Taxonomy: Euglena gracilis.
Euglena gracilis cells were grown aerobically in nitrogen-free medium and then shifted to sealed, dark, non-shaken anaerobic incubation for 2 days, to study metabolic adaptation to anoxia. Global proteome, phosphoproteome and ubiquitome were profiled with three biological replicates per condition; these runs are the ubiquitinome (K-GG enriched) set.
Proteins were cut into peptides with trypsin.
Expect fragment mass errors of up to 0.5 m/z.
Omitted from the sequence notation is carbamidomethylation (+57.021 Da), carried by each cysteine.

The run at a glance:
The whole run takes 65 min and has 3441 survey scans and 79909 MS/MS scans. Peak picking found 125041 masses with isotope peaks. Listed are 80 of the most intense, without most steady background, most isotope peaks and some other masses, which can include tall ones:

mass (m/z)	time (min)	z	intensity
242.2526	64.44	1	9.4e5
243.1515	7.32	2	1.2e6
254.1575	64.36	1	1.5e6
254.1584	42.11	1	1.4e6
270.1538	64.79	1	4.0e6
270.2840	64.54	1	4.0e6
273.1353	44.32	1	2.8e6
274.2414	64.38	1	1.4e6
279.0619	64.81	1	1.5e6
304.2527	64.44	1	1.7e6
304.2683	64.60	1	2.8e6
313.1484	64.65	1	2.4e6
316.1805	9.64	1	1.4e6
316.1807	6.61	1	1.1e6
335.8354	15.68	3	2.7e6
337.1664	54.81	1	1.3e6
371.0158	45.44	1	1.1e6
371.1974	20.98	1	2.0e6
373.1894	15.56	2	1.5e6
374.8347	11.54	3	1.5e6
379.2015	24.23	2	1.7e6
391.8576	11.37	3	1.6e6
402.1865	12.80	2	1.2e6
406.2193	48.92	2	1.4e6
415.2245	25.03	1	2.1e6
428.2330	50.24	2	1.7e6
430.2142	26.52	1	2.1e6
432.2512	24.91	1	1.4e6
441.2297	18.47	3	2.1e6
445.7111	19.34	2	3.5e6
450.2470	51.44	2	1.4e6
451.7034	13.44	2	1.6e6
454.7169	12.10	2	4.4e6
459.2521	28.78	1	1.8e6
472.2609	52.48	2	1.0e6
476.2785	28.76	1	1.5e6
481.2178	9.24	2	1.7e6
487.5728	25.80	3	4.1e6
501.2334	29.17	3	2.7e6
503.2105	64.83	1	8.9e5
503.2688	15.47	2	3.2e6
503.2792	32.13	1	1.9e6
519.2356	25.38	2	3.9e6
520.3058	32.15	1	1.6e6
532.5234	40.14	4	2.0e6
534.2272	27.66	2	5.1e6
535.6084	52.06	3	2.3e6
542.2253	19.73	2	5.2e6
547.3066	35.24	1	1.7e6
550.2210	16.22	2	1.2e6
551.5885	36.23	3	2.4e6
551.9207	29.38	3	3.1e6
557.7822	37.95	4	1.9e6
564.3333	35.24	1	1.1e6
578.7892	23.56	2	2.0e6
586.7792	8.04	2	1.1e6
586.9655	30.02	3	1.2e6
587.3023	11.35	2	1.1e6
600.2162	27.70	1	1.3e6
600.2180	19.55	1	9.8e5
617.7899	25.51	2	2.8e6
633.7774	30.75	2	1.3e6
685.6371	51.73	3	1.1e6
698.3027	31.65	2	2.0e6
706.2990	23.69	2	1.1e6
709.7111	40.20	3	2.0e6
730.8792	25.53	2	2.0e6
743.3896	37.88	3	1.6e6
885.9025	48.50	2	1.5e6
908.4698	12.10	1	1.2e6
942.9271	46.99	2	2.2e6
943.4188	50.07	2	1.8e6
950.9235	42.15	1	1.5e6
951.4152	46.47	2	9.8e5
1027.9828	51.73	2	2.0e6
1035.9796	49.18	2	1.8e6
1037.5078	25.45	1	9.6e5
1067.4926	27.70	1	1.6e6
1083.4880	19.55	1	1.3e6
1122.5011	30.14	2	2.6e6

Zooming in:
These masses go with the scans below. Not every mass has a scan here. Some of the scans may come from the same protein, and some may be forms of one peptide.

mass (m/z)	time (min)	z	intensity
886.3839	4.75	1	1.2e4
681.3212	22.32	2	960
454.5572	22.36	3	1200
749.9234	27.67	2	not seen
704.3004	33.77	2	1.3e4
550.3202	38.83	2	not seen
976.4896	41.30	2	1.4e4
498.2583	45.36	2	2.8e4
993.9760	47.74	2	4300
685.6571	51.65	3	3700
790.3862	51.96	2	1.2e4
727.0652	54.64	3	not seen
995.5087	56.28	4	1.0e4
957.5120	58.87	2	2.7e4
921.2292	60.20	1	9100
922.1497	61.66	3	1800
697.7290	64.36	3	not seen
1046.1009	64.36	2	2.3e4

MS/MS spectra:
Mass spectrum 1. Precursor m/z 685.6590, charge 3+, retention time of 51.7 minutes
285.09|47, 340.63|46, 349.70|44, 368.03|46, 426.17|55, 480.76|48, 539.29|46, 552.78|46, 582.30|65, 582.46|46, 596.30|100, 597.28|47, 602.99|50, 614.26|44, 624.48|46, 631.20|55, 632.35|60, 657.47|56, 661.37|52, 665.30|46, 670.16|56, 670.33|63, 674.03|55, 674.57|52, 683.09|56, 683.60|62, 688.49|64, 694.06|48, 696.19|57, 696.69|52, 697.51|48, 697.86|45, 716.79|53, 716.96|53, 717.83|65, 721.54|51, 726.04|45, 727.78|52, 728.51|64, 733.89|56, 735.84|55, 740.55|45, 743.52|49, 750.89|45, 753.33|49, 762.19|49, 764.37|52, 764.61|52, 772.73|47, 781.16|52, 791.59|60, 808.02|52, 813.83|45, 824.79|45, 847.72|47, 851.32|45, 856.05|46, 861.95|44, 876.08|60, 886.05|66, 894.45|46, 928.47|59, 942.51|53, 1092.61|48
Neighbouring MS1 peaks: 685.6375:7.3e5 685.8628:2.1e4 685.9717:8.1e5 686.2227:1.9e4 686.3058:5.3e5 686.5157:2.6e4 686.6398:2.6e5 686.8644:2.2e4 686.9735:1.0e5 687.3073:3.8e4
Peak labels: no assignments
Candidate: none found

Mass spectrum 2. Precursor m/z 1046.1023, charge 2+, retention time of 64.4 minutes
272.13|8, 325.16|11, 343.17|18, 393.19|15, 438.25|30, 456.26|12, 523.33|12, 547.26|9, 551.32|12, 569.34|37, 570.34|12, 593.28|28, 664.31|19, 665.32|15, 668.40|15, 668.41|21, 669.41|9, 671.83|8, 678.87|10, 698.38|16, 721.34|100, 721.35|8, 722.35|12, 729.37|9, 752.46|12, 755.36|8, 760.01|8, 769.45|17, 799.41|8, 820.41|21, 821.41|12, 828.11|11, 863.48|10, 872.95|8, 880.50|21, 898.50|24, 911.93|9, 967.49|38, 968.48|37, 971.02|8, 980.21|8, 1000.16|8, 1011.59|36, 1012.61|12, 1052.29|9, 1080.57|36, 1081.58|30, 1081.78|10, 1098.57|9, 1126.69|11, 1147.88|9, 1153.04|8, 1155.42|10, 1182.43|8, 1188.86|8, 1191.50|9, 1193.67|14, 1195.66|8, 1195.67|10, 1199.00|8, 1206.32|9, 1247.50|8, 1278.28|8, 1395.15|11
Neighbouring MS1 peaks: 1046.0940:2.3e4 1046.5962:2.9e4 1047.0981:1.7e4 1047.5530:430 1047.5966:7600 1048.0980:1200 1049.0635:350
Peak labels:
y3	393.19
y5	593.28
y6	664.31
y7	721.34
y8	820.41
y9	967.49
y10	1080.57
y11	1193.67
b3	272.13
b4	343.17
b5	456.26
b6	569.34
b7	668.41
b8	769.45
b9	898.50
b10	1011.59
b4-H2O	325.16
b5-H2O	438.25
b6-H2O	551.32
b9-H2O	880.50
b6 isotope	570.34
b7 isotope	669.41
y8 isotope	821.41
b10 isotope	1012.61
y10 isotope	1081.58
Candidate: SIAAILVTEILFVGAAEAFR, firm
Source protein: Chloroplast light-harvesting complex II protein Lhcbm3 (A4QPH9, Euglena gracilis)

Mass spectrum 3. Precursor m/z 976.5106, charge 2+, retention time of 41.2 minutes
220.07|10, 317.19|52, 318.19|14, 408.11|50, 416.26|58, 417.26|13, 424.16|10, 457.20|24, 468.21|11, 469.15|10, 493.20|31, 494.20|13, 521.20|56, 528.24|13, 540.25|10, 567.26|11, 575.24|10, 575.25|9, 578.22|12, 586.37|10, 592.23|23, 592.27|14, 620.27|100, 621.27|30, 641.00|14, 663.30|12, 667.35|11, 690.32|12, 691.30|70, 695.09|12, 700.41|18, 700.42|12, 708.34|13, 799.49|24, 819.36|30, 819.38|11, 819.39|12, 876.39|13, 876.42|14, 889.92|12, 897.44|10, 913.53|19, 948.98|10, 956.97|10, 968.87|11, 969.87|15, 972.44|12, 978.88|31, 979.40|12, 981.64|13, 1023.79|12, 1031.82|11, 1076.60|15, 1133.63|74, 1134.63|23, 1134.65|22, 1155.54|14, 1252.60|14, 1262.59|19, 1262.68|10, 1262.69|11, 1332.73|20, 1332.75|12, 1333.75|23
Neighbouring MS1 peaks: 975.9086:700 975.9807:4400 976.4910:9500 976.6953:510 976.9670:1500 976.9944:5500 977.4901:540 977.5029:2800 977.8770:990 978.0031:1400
Peak labels: no assignments
Candidate: no confident match

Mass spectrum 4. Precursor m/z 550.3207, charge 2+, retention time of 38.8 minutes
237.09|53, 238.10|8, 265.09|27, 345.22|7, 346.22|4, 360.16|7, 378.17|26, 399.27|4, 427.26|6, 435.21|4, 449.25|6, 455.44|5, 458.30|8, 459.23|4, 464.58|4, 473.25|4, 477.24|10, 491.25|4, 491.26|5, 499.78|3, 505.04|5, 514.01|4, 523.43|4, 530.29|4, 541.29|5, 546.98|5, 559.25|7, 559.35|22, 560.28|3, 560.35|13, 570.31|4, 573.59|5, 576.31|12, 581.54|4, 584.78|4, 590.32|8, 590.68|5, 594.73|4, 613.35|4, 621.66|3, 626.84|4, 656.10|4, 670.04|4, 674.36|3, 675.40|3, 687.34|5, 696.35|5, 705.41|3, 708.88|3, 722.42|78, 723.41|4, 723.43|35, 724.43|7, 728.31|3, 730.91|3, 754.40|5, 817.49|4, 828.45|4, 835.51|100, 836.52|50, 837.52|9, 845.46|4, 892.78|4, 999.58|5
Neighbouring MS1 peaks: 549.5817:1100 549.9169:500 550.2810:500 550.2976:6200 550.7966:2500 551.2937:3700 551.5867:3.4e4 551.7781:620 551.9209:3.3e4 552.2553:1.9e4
Peak labels:
y3	345.22
y4	458.30
y5	559.35
y6	722.42
y7	835.51
b2	265.09
b3	378.17
y6-NH3	705.41
y7-H2O	817.49
b3-H2O	360.16
a2	237.09
y5 isotope	560.28
y6 isotope	723.41
y7 isotope	836.52
Candidate: TYLYTLVVK, firm
Source protein: Large ribosomal subunit protein eL38 (A0A7L5NY24, Euglena gracilis)

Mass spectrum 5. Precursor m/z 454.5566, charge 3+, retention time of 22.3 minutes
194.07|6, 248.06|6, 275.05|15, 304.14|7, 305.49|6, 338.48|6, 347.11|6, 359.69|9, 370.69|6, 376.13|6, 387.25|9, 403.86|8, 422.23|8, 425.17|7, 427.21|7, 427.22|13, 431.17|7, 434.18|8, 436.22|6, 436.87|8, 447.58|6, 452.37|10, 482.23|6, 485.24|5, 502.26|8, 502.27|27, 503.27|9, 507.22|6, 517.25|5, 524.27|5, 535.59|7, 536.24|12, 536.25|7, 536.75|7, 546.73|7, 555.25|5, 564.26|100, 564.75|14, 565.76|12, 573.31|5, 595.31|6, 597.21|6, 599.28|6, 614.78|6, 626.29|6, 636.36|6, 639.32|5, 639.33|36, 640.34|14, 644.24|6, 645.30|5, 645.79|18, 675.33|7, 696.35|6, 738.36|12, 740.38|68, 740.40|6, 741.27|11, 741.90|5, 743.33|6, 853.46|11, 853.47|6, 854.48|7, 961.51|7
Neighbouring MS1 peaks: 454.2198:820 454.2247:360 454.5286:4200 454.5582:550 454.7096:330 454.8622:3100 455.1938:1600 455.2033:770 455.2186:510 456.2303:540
Peak labels:
y3	387.25
y4	502.27
y5	639.33
y6	740.38
y7	853.46
y7 2+	427.22
y8 2+	507.22
y10 2+	564.26
y11 2+	645.79
y4-NH3	485.24
b3-NH3	275.05
y4 isotope	503.27
y5 isotope	640.34
Candidate: AYGGCLTHDLVR, firm
Source protein: 60S large subunit ribosomal protein eL34 (A0A7L5NVS1, Euglena gracilis)

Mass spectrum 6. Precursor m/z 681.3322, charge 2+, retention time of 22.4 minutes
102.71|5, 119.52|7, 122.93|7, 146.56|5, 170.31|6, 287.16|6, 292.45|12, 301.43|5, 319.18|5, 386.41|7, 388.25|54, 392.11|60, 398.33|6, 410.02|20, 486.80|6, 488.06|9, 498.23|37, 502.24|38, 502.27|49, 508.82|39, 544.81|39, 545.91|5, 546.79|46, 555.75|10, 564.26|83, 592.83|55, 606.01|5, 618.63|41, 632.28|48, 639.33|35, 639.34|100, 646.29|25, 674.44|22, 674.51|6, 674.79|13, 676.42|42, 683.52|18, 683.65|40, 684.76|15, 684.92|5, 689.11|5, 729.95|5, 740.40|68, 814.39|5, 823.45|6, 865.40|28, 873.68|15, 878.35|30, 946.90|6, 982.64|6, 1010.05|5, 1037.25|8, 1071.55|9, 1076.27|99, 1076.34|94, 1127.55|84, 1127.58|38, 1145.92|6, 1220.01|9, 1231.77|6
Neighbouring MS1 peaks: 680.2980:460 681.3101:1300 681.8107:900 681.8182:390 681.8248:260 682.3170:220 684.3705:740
Same neutral mass as scan 5, in a different charge state and at about the same time. Recurring here: that scan's y4, y5, y6, y10 2+ and y11 2+.
Peak labels:
y4	502.27
y5	639.34
y6	740.40
y10	1127.55
y10 2+	564.26
y11 2+	646.29
b9 2+	488.06
b10 2+	544.81
y10-H2O 2+ or y10-NH3 2+	555.75
Candidate: AYGGCLTHDLVR, firm
Source protein: 60S large subunit ribosomal protein eL34 (A0A7L5NVS1, Euglena gracilis)

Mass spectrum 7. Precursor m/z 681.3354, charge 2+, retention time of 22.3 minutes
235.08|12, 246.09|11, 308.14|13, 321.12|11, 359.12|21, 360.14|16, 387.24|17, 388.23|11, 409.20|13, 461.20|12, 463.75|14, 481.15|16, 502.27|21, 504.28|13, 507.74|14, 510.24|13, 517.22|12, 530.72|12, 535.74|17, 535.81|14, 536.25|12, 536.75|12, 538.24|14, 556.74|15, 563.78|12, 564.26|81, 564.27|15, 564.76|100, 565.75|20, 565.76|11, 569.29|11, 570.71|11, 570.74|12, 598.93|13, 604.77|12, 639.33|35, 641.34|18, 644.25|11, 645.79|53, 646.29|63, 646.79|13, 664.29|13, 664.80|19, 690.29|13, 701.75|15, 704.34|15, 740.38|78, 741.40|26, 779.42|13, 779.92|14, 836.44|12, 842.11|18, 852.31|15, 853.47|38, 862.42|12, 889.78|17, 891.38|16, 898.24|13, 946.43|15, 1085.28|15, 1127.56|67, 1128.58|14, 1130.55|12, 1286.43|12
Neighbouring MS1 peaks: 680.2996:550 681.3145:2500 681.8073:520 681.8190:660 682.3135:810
The same precursor as scan 6 and at about the same time. Shared peaks include that scan's y4, y5, y6, y10, y10 2+ and y11 2+.
Peak labels:
y3	387.24
y4	502.27
y5	639.33
y6	740.38
y7	853.47
y10	1127.56
y10 2+	564.76
y11 2+	646.29
b2	235.08
y7-NH3	836.44
a4	321.12
a5	481.15
y9 2+ or b10-H2O 2+	535.74
y6 isotope	741.40
y10 isotope	1128.58
Candidate: AYGGCLTHDLVR, firm
Source protein: 60S large subunit ribosomal protein eL34 (A0A7L5NVS1, Euglena gracilis)

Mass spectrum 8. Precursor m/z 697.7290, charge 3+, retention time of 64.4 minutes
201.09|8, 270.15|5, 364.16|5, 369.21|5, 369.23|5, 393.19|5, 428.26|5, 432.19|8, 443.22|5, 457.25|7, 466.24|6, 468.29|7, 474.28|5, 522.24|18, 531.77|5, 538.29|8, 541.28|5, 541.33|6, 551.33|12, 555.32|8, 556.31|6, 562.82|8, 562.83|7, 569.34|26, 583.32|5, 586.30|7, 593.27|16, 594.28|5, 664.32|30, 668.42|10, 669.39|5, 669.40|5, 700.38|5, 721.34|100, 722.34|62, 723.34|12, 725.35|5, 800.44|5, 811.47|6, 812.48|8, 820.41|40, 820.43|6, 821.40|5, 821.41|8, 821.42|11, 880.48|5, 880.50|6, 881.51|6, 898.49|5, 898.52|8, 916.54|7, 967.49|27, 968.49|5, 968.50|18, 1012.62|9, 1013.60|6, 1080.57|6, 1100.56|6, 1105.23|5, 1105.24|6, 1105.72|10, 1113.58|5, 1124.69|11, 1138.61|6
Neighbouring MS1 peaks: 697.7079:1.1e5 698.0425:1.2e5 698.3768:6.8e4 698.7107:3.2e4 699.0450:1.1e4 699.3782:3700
Same neutral mass as scan 2, in a different charge state and at about the same time. Recurring here: that scan's b9, y3, y5, y6, y7, y8, y9 and y10.
Peak labels:
y3	393.19
y4	522.24
y5	593.27
y6	664.32
y7	721.34
y8	820.41
y9	967.49
y10	1080.57
b2	201.09
b6	569.34
b7	668.42
b9	898.52
b11	1124.69
b11 2+	562.82
b6-H2O	551.33
b9-H2O	880.50
a5	428.26
y5 isotope	594.28
b7 isotope	669.39
y9 isotope	968.49
Candidate: SIAAILVTEILFVGAAEAFR, firm
Source protein: Chloroplast light-harvesting complex II protein Lhcbm3 (A4QPH9, Euglena gracilis)

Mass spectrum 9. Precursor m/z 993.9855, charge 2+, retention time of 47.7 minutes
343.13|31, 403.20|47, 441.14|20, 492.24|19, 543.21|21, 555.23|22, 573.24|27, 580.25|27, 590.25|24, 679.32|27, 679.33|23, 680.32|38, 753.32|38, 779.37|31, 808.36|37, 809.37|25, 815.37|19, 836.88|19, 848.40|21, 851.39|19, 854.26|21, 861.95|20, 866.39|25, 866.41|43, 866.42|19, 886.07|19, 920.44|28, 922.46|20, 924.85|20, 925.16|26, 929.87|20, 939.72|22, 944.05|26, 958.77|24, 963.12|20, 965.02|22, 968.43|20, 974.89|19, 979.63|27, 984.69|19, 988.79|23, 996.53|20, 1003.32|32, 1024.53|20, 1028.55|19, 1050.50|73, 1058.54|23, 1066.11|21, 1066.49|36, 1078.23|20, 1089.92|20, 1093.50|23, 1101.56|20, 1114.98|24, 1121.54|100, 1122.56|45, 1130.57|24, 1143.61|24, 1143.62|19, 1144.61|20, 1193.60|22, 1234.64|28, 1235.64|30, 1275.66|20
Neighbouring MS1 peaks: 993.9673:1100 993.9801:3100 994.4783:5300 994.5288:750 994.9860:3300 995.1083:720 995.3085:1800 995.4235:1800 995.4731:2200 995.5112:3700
Peak labels:
y4	403.20
y6	679.32
y7	808.36
y9	1050.50
y10	1121.54
y11	1234.64
b6	590.25
b7	753.32
b8	866.41
b10	1066.49
b6-NH3	573.24
b8-H2O	848.40
b9-NH3	920.44
y7 isotope	809.37
y10 isotope	1122.56
Candidate: SSQSSLYLAELEFENAAK, good
Source protein: ATP synthase subunit b, chloroplastic (atpF, P30393, Euglena gracilis)

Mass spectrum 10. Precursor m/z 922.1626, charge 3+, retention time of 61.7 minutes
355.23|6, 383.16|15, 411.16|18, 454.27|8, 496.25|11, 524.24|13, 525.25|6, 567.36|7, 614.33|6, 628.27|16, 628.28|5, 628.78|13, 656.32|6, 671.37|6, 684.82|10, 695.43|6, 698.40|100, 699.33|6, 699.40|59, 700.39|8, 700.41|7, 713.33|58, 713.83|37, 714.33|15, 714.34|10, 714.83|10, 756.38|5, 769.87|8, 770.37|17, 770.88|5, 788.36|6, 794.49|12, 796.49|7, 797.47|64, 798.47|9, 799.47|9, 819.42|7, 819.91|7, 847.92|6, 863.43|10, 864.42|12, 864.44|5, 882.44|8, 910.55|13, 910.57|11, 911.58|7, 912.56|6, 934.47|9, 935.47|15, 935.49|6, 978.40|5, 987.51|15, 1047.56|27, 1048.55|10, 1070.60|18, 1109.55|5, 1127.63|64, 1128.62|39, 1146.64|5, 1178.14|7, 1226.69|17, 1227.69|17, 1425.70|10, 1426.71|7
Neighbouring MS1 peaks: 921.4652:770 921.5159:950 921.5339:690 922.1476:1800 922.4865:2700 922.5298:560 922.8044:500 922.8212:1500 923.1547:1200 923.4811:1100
Peak labels:
y6	698.40
y7	797.47
y8	910.55
y9	1070.60
y10	1127.63
y11	1226.69
y16 2+	864.42
y21 2+	1178.14
b4	411.16
b5	524.24
b7	695.43
b11 2+	628.27
b12 2+	684.82
b13	1425.70
b13 2+	713.33
b14 2+	770.37
b15 2+	819.42
b16 2+	847.92
y4-H2O	454.27
y10-H2O	1109.55
a4	383.16
a5	496.25
b5 isotope	525.25
y6 isotope	699.33
y7 isotope	798.47
y10 isotope	1128.62
y11 isotope	1227.69
b13 isotope	1426.71
Candidate: [Gln->pyro-Glu]-QGEIINGRWAM[Oxidation]LGIVGCIVPELLAR, firm
Source protein: Chloroplast light-harvesting complex II protein Lhcbm3 (A4QPH9, Euglena gracilis)

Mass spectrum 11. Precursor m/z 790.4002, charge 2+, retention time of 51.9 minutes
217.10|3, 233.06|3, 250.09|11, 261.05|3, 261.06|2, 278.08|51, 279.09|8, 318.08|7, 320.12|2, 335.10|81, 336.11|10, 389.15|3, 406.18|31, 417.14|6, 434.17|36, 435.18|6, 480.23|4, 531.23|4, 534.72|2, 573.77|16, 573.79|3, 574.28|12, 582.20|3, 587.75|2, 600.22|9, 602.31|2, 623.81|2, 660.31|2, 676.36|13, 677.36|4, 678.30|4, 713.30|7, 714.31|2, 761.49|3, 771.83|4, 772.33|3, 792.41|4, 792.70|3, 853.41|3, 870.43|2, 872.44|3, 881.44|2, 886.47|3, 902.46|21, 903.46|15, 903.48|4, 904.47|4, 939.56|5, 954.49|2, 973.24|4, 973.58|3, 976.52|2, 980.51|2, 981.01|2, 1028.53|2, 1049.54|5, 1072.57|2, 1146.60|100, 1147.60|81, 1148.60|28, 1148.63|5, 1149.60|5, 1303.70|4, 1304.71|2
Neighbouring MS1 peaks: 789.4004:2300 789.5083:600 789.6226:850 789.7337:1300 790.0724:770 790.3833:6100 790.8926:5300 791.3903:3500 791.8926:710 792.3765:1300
Peak labels:
y3	480.23
y5	676.36
y7	902.46
y8	1049.54
y9	1146.60
y9 2+	573.77
b2	278.08
b3	335.10
b4	434.17
b5	531.23
b6	678.30
b2-NH3	261.05
b3-NH3	318.08
b4-NH3	417.14
b6-H2O	660.31
b8-H2O	886.47
a2	250.09
a4	406.18
a10	1072.57
b4 isotope	435.18
y5 isotope	677.36
y7 isotope	903.46
y9 isotope	1147.60
Candidate: NYGVPFPEPVWFK, firm
Source protein: Chloroplast light-harvesting complex II protein Lhcbm3 (A4QPH9, Euglena gracilis)

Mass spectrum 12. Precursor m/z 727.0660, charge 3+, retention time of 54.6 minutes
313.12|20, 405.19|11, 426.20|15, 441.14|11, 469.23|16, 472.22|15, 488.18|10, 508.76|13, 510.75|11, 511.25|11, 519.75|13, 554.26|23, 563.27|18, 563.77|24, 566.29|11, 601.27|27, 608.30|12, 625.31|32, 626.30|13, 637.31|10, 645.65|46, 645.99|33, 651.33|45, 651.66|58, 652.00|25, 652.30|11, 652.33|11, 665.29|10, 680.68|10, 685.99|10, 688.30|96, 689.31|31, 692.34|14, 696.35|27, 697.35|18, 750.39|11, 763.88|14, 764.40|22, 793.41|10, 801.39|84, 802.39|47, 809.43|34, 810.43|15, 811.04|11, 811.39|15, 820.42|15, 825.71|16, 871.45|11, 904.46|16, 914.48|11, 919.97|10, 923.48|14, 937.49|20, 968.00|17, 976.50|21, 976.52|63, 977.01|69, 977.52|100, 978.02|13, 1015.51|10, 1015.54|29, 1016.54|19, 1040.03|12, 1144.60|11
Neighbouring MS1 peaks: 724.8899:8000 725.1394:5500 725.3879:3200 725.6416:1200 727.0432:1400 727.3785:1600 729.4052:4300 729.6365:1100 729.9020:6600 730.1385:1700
Peak labels:
y4	472.22
y5	601.27
y6	688.30
y7	801.39
y8	914.48
y9	1015.54
y14 2+	763.88
y15 2+	820.42
y16 2+	871.45
y18 2+	977.01
y18 3+	651.66
b9	923.48
y6 isotope	689.31
y7 isotope	802.39
y9 isotope	1016.54
Candidate: INPNTLQAAIQTLLSESHTK, firm
Source protein: Ribosomal protein (A0A7L5NXZ3, Euglena gracilis)

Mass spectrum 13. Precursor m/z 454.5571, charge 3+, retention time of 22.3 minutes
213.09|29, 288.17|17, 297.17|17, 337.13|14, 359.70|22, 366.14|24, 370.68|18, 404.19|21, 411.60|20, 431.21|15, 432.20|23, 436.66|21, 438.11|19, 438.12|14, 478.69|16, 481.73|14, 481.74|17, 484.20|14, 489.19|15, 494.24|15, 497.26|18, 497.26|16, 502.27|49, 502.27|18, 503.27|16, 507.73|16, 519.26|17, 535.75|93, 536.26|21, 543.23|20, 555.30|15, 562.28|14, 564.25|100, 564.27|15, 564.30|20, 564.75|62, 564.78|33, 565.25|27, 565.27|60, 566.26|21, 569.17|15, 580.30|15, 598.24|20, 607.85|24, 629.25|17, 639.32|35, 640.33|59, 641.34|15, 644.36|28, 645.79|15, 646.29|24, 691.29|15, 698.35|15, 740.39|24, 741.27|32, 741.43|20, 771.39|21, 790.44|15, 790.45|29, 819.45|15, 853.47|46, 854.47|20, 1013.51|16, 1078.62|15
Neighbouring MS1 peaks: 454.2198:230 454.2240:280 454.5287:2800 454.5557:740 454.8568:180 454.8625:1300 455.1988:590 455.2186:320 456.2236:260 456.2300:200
Same neutral mass as scan 6, at another charge and at about the same time. Recurring here: scan 6's y4, y5, y6, y10 2+ and y11 2+.
Peak labels:
y4	502.27
y5	639.32
y6	740.39
y7	853.47
y8	1013.51
y8 2+	507.73
y9 2+	535.75
y10 2+	564.25
y11 2+	646.29
y7 isotope	854.47
Candidate: AYGGCLTHDLVR, firm
Source protein: 60S large subunit ribosomal protein eL34 (A0A7L5NVS1, Euglena gracilis)

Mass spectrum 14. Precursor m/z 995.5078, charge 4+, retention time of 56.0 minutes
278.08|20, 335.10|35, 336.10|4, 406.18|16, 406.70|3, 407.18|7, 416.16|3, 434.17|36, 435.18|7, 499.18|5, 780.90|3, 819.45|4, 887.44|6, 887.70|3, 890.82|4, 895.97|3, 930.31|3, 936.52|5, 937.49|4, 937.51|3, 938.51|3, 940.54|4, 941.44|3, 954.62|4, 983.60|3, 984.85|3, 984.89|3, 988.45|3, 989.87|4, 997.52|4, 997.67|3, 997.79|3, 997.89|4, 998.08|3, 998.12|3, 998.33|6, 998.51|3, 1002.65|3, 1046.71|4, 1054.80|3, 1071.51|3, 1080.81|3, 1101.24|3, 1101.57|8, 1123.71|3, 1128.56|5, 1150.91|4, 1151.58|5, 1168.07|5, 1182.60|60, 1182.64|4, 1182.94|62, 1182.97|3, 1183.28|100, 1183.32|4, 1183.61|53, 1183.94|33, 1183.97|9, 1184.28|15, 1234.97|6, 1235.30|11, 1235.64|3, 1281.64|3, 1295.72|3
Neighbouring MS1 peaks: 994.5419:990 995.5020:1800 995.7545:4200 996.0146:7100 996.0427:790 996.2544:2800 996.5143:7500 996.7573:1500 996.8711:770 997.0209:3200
Relative to scan 11, the neutral mass is about 2399.22 Da heavier. The peaks in common include that scan's b2, b3 and b4.
Peak labels:
y9	936.52
y32 3+	1182.94
b2	278.08
b3	335.10
b4	434.17
b4-H2O	416.16
a4	406.18
b4 isotope	435.18
y9 isotope	937.49
Candidate: NYGVPFPEPVWFKTGATVFSEEGLNYLGNPSLIHAK, tentative
Source protein: Chloroplast light-harvesting complex II protein Lhcbm3 (A4QPH9, Euglena gracilis), if the peptide is right

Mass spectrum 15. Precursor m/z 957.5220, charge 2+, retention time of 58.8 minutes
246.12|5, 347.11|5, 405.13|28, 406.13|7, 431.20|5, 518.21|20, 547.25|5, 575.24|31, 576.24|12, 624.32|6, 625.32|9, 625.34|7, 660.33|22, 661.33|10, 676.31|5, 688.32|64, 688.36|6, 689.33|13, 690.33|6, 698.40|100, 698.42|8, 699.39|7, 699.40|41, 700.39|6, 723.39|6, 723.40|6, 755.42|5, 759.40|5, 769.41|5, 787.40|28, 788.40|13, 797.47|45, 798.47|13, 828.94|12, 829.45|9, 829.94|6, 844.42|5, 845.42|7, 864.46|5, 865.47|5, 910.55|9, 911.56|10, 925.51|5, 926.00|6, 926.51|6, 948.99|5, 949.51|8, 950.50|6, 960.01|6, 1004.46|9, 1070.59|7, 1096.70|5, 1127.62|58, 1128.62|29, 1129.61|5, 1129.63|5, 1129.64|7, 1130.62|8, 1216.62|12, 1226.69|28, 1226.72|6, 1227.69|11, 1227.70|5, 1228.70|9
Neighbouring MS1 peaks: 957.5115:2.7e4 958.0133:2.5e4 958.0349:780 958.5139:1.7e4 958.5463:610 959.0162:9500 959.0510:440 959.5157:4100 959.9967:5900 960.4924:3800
Relative to scan 10, the neutral mass is about 850.44 Da lighter. The peaks in common include scan 10's y6, y7, y8, y9, y10, y11 and y16 2+. Moved by the same mass: that scan's b13 to 575.24 (b5 here).
Peak labels:
y2	246.12
y6	698.40
y7	797.47
y8	910.55
y9	1070.59
y10	1127.62
y11	1226.69
y14 2+	755.42
y15 2+	828.94
y16 2+	864.46
b3	405.13
b4	518.21
b5	575.24
b6	688.32
b7	787.40
b8	844.42
b9	1004.46
b11	1216.62
b7-H2O	769.41
a5	547.25
a6	660.33
a7	759.40
b3 isotope	406.13
b5 isotope	576.24
b7 isotope	788.40
y7 isotope	798.47
y10 isotope	1128.62
Candidate: WAM[Oxidation]LGIVGCIVPELLAR, firm
Source protein: Chloroplast light-harvesting complex II protein Lhcbm3 (A4QPH9, Euglena gracilis)

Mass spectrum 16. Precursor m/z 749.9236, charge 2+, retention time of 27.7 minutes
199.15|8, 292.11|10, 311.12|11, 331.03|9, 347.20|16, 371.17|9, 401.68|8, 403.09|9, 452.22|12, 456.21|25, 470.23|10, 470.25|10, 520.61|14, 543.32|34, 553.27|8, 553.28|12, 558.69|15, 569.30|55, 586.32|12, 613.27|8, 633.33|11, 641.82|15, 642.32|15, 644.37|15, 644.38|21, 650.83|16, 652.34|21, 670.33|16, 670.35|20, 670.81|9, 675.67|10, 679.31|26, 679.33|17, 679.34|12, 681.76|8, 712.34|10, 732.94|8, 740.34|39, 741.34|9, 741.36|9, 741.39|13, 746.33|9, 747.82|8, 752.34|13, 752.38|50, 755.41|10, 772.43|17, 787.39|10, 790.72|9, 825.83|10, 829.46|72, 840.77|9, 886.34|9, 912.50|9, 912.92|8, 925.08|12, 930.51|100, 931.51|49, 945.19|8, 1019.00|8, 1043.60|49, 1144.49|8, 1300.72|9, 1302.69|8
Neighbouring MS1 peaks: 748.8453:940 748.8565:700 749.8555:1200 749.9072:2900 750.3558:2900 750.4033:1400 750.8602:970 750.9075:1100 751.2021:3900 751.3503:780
Peak labels:
y3	347.20
y5	543.32
y6	644.38
y7	772.43
y8	829.46
y9	930.51
y10	1043.60
y11 2+	586.32
y12	1300.72
y12 2+	650.83
b2	199.15
b4	456.21
b5	569.30
b6	670.35
y7-NH3	755.41
y9-H2O	912.50
b6-H2O	652.34
a6	642.32
y9 isotope	931.51
Candidate: VVEQLTGQTPVLSK, firm
Source protein: Large ribosomal subunit protein uL5 (A0A7L5NT20, Euglena gracilis)

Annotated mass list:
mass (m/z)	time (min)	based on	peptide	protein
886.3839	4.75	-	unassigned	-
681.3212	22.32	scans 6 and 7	AYGGCLTHDLVR	60S large subunit ribosomal protein eL34 (A0A7L5NVS1)
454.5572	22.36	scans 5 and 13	AYGGCLTHDLVR	60S large subunit ribosomal protein eL34 (A0A7L5NVS1)
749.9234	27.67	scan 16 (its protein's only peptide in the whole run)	VVEQLTGQTPVLSK	Large ribosomal subunit protein uL5 (A0A7L5NT20) (rests on one peptide)
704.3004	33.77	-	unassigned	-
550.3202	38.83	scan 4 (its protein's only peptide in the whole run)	TYLYTLVVK	Large ribosomal subunit protein eL38 (A0A7L5NY24) (rests on one peptide)
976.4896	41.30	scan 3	unassigned	-
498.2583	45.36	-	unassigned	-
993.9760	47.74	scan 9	SSQSSLYLAELEFENAAK	atpF
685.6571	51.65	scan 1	unassigned	-
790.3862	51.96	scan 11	NYGVPFPEPVWFK	Chloroplast light-harvesting complex II protein Lhcbm3 (A4QPH9)
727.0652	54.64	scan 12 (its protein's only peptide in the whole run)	INPNTLQAAIQTLLSESHTK	Ribosomal protein (A0A7L5NXZ3) (rests on one peptide)
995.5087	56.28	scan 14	NYGVPFPEPVWFKTGATVFSEEGLNYLGNPSLIHAK (uncertain)	Chloroplast light-harvesting complex II protein Lhcbm3 (A4QPH9), if the peptide is right
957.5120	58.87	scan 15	WAM[Oxidation]LGIVGCIVPELLAR	Chloroplast light-harvesting complex II protein Lhcbm3 (A4QPH9)
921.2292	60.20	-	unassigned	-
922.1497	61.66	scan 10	[Gln->pyro-Glu]-QGEIINGRWAM[Oxidation]LGIVGCIVPELLAR	Chloroplast light-harvesting complex II protein Lhcbm3 (A4QPH9)
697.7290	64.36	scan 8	SIAAILVTEILFVGAAEAFR	Chloroplast light-harvesting complex II protein Lhcbm3 (A4QPH9)
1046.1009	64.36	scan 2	SIAAILVTEILFVGAAEAFR	Chloroplast light-harvesting complex II protein Lhcbm3 (A4QPH9)

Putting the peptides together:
- Scans 2, 8, 10, 11 and 15: 4 peptides of Chloroplast light-harvesting complex II protein Lhcbm3 (A4QPH9, Euglena gracilis). These scans cover residues 151-188 and 212-231 of its 244 residues. Scan 14 may belong here too.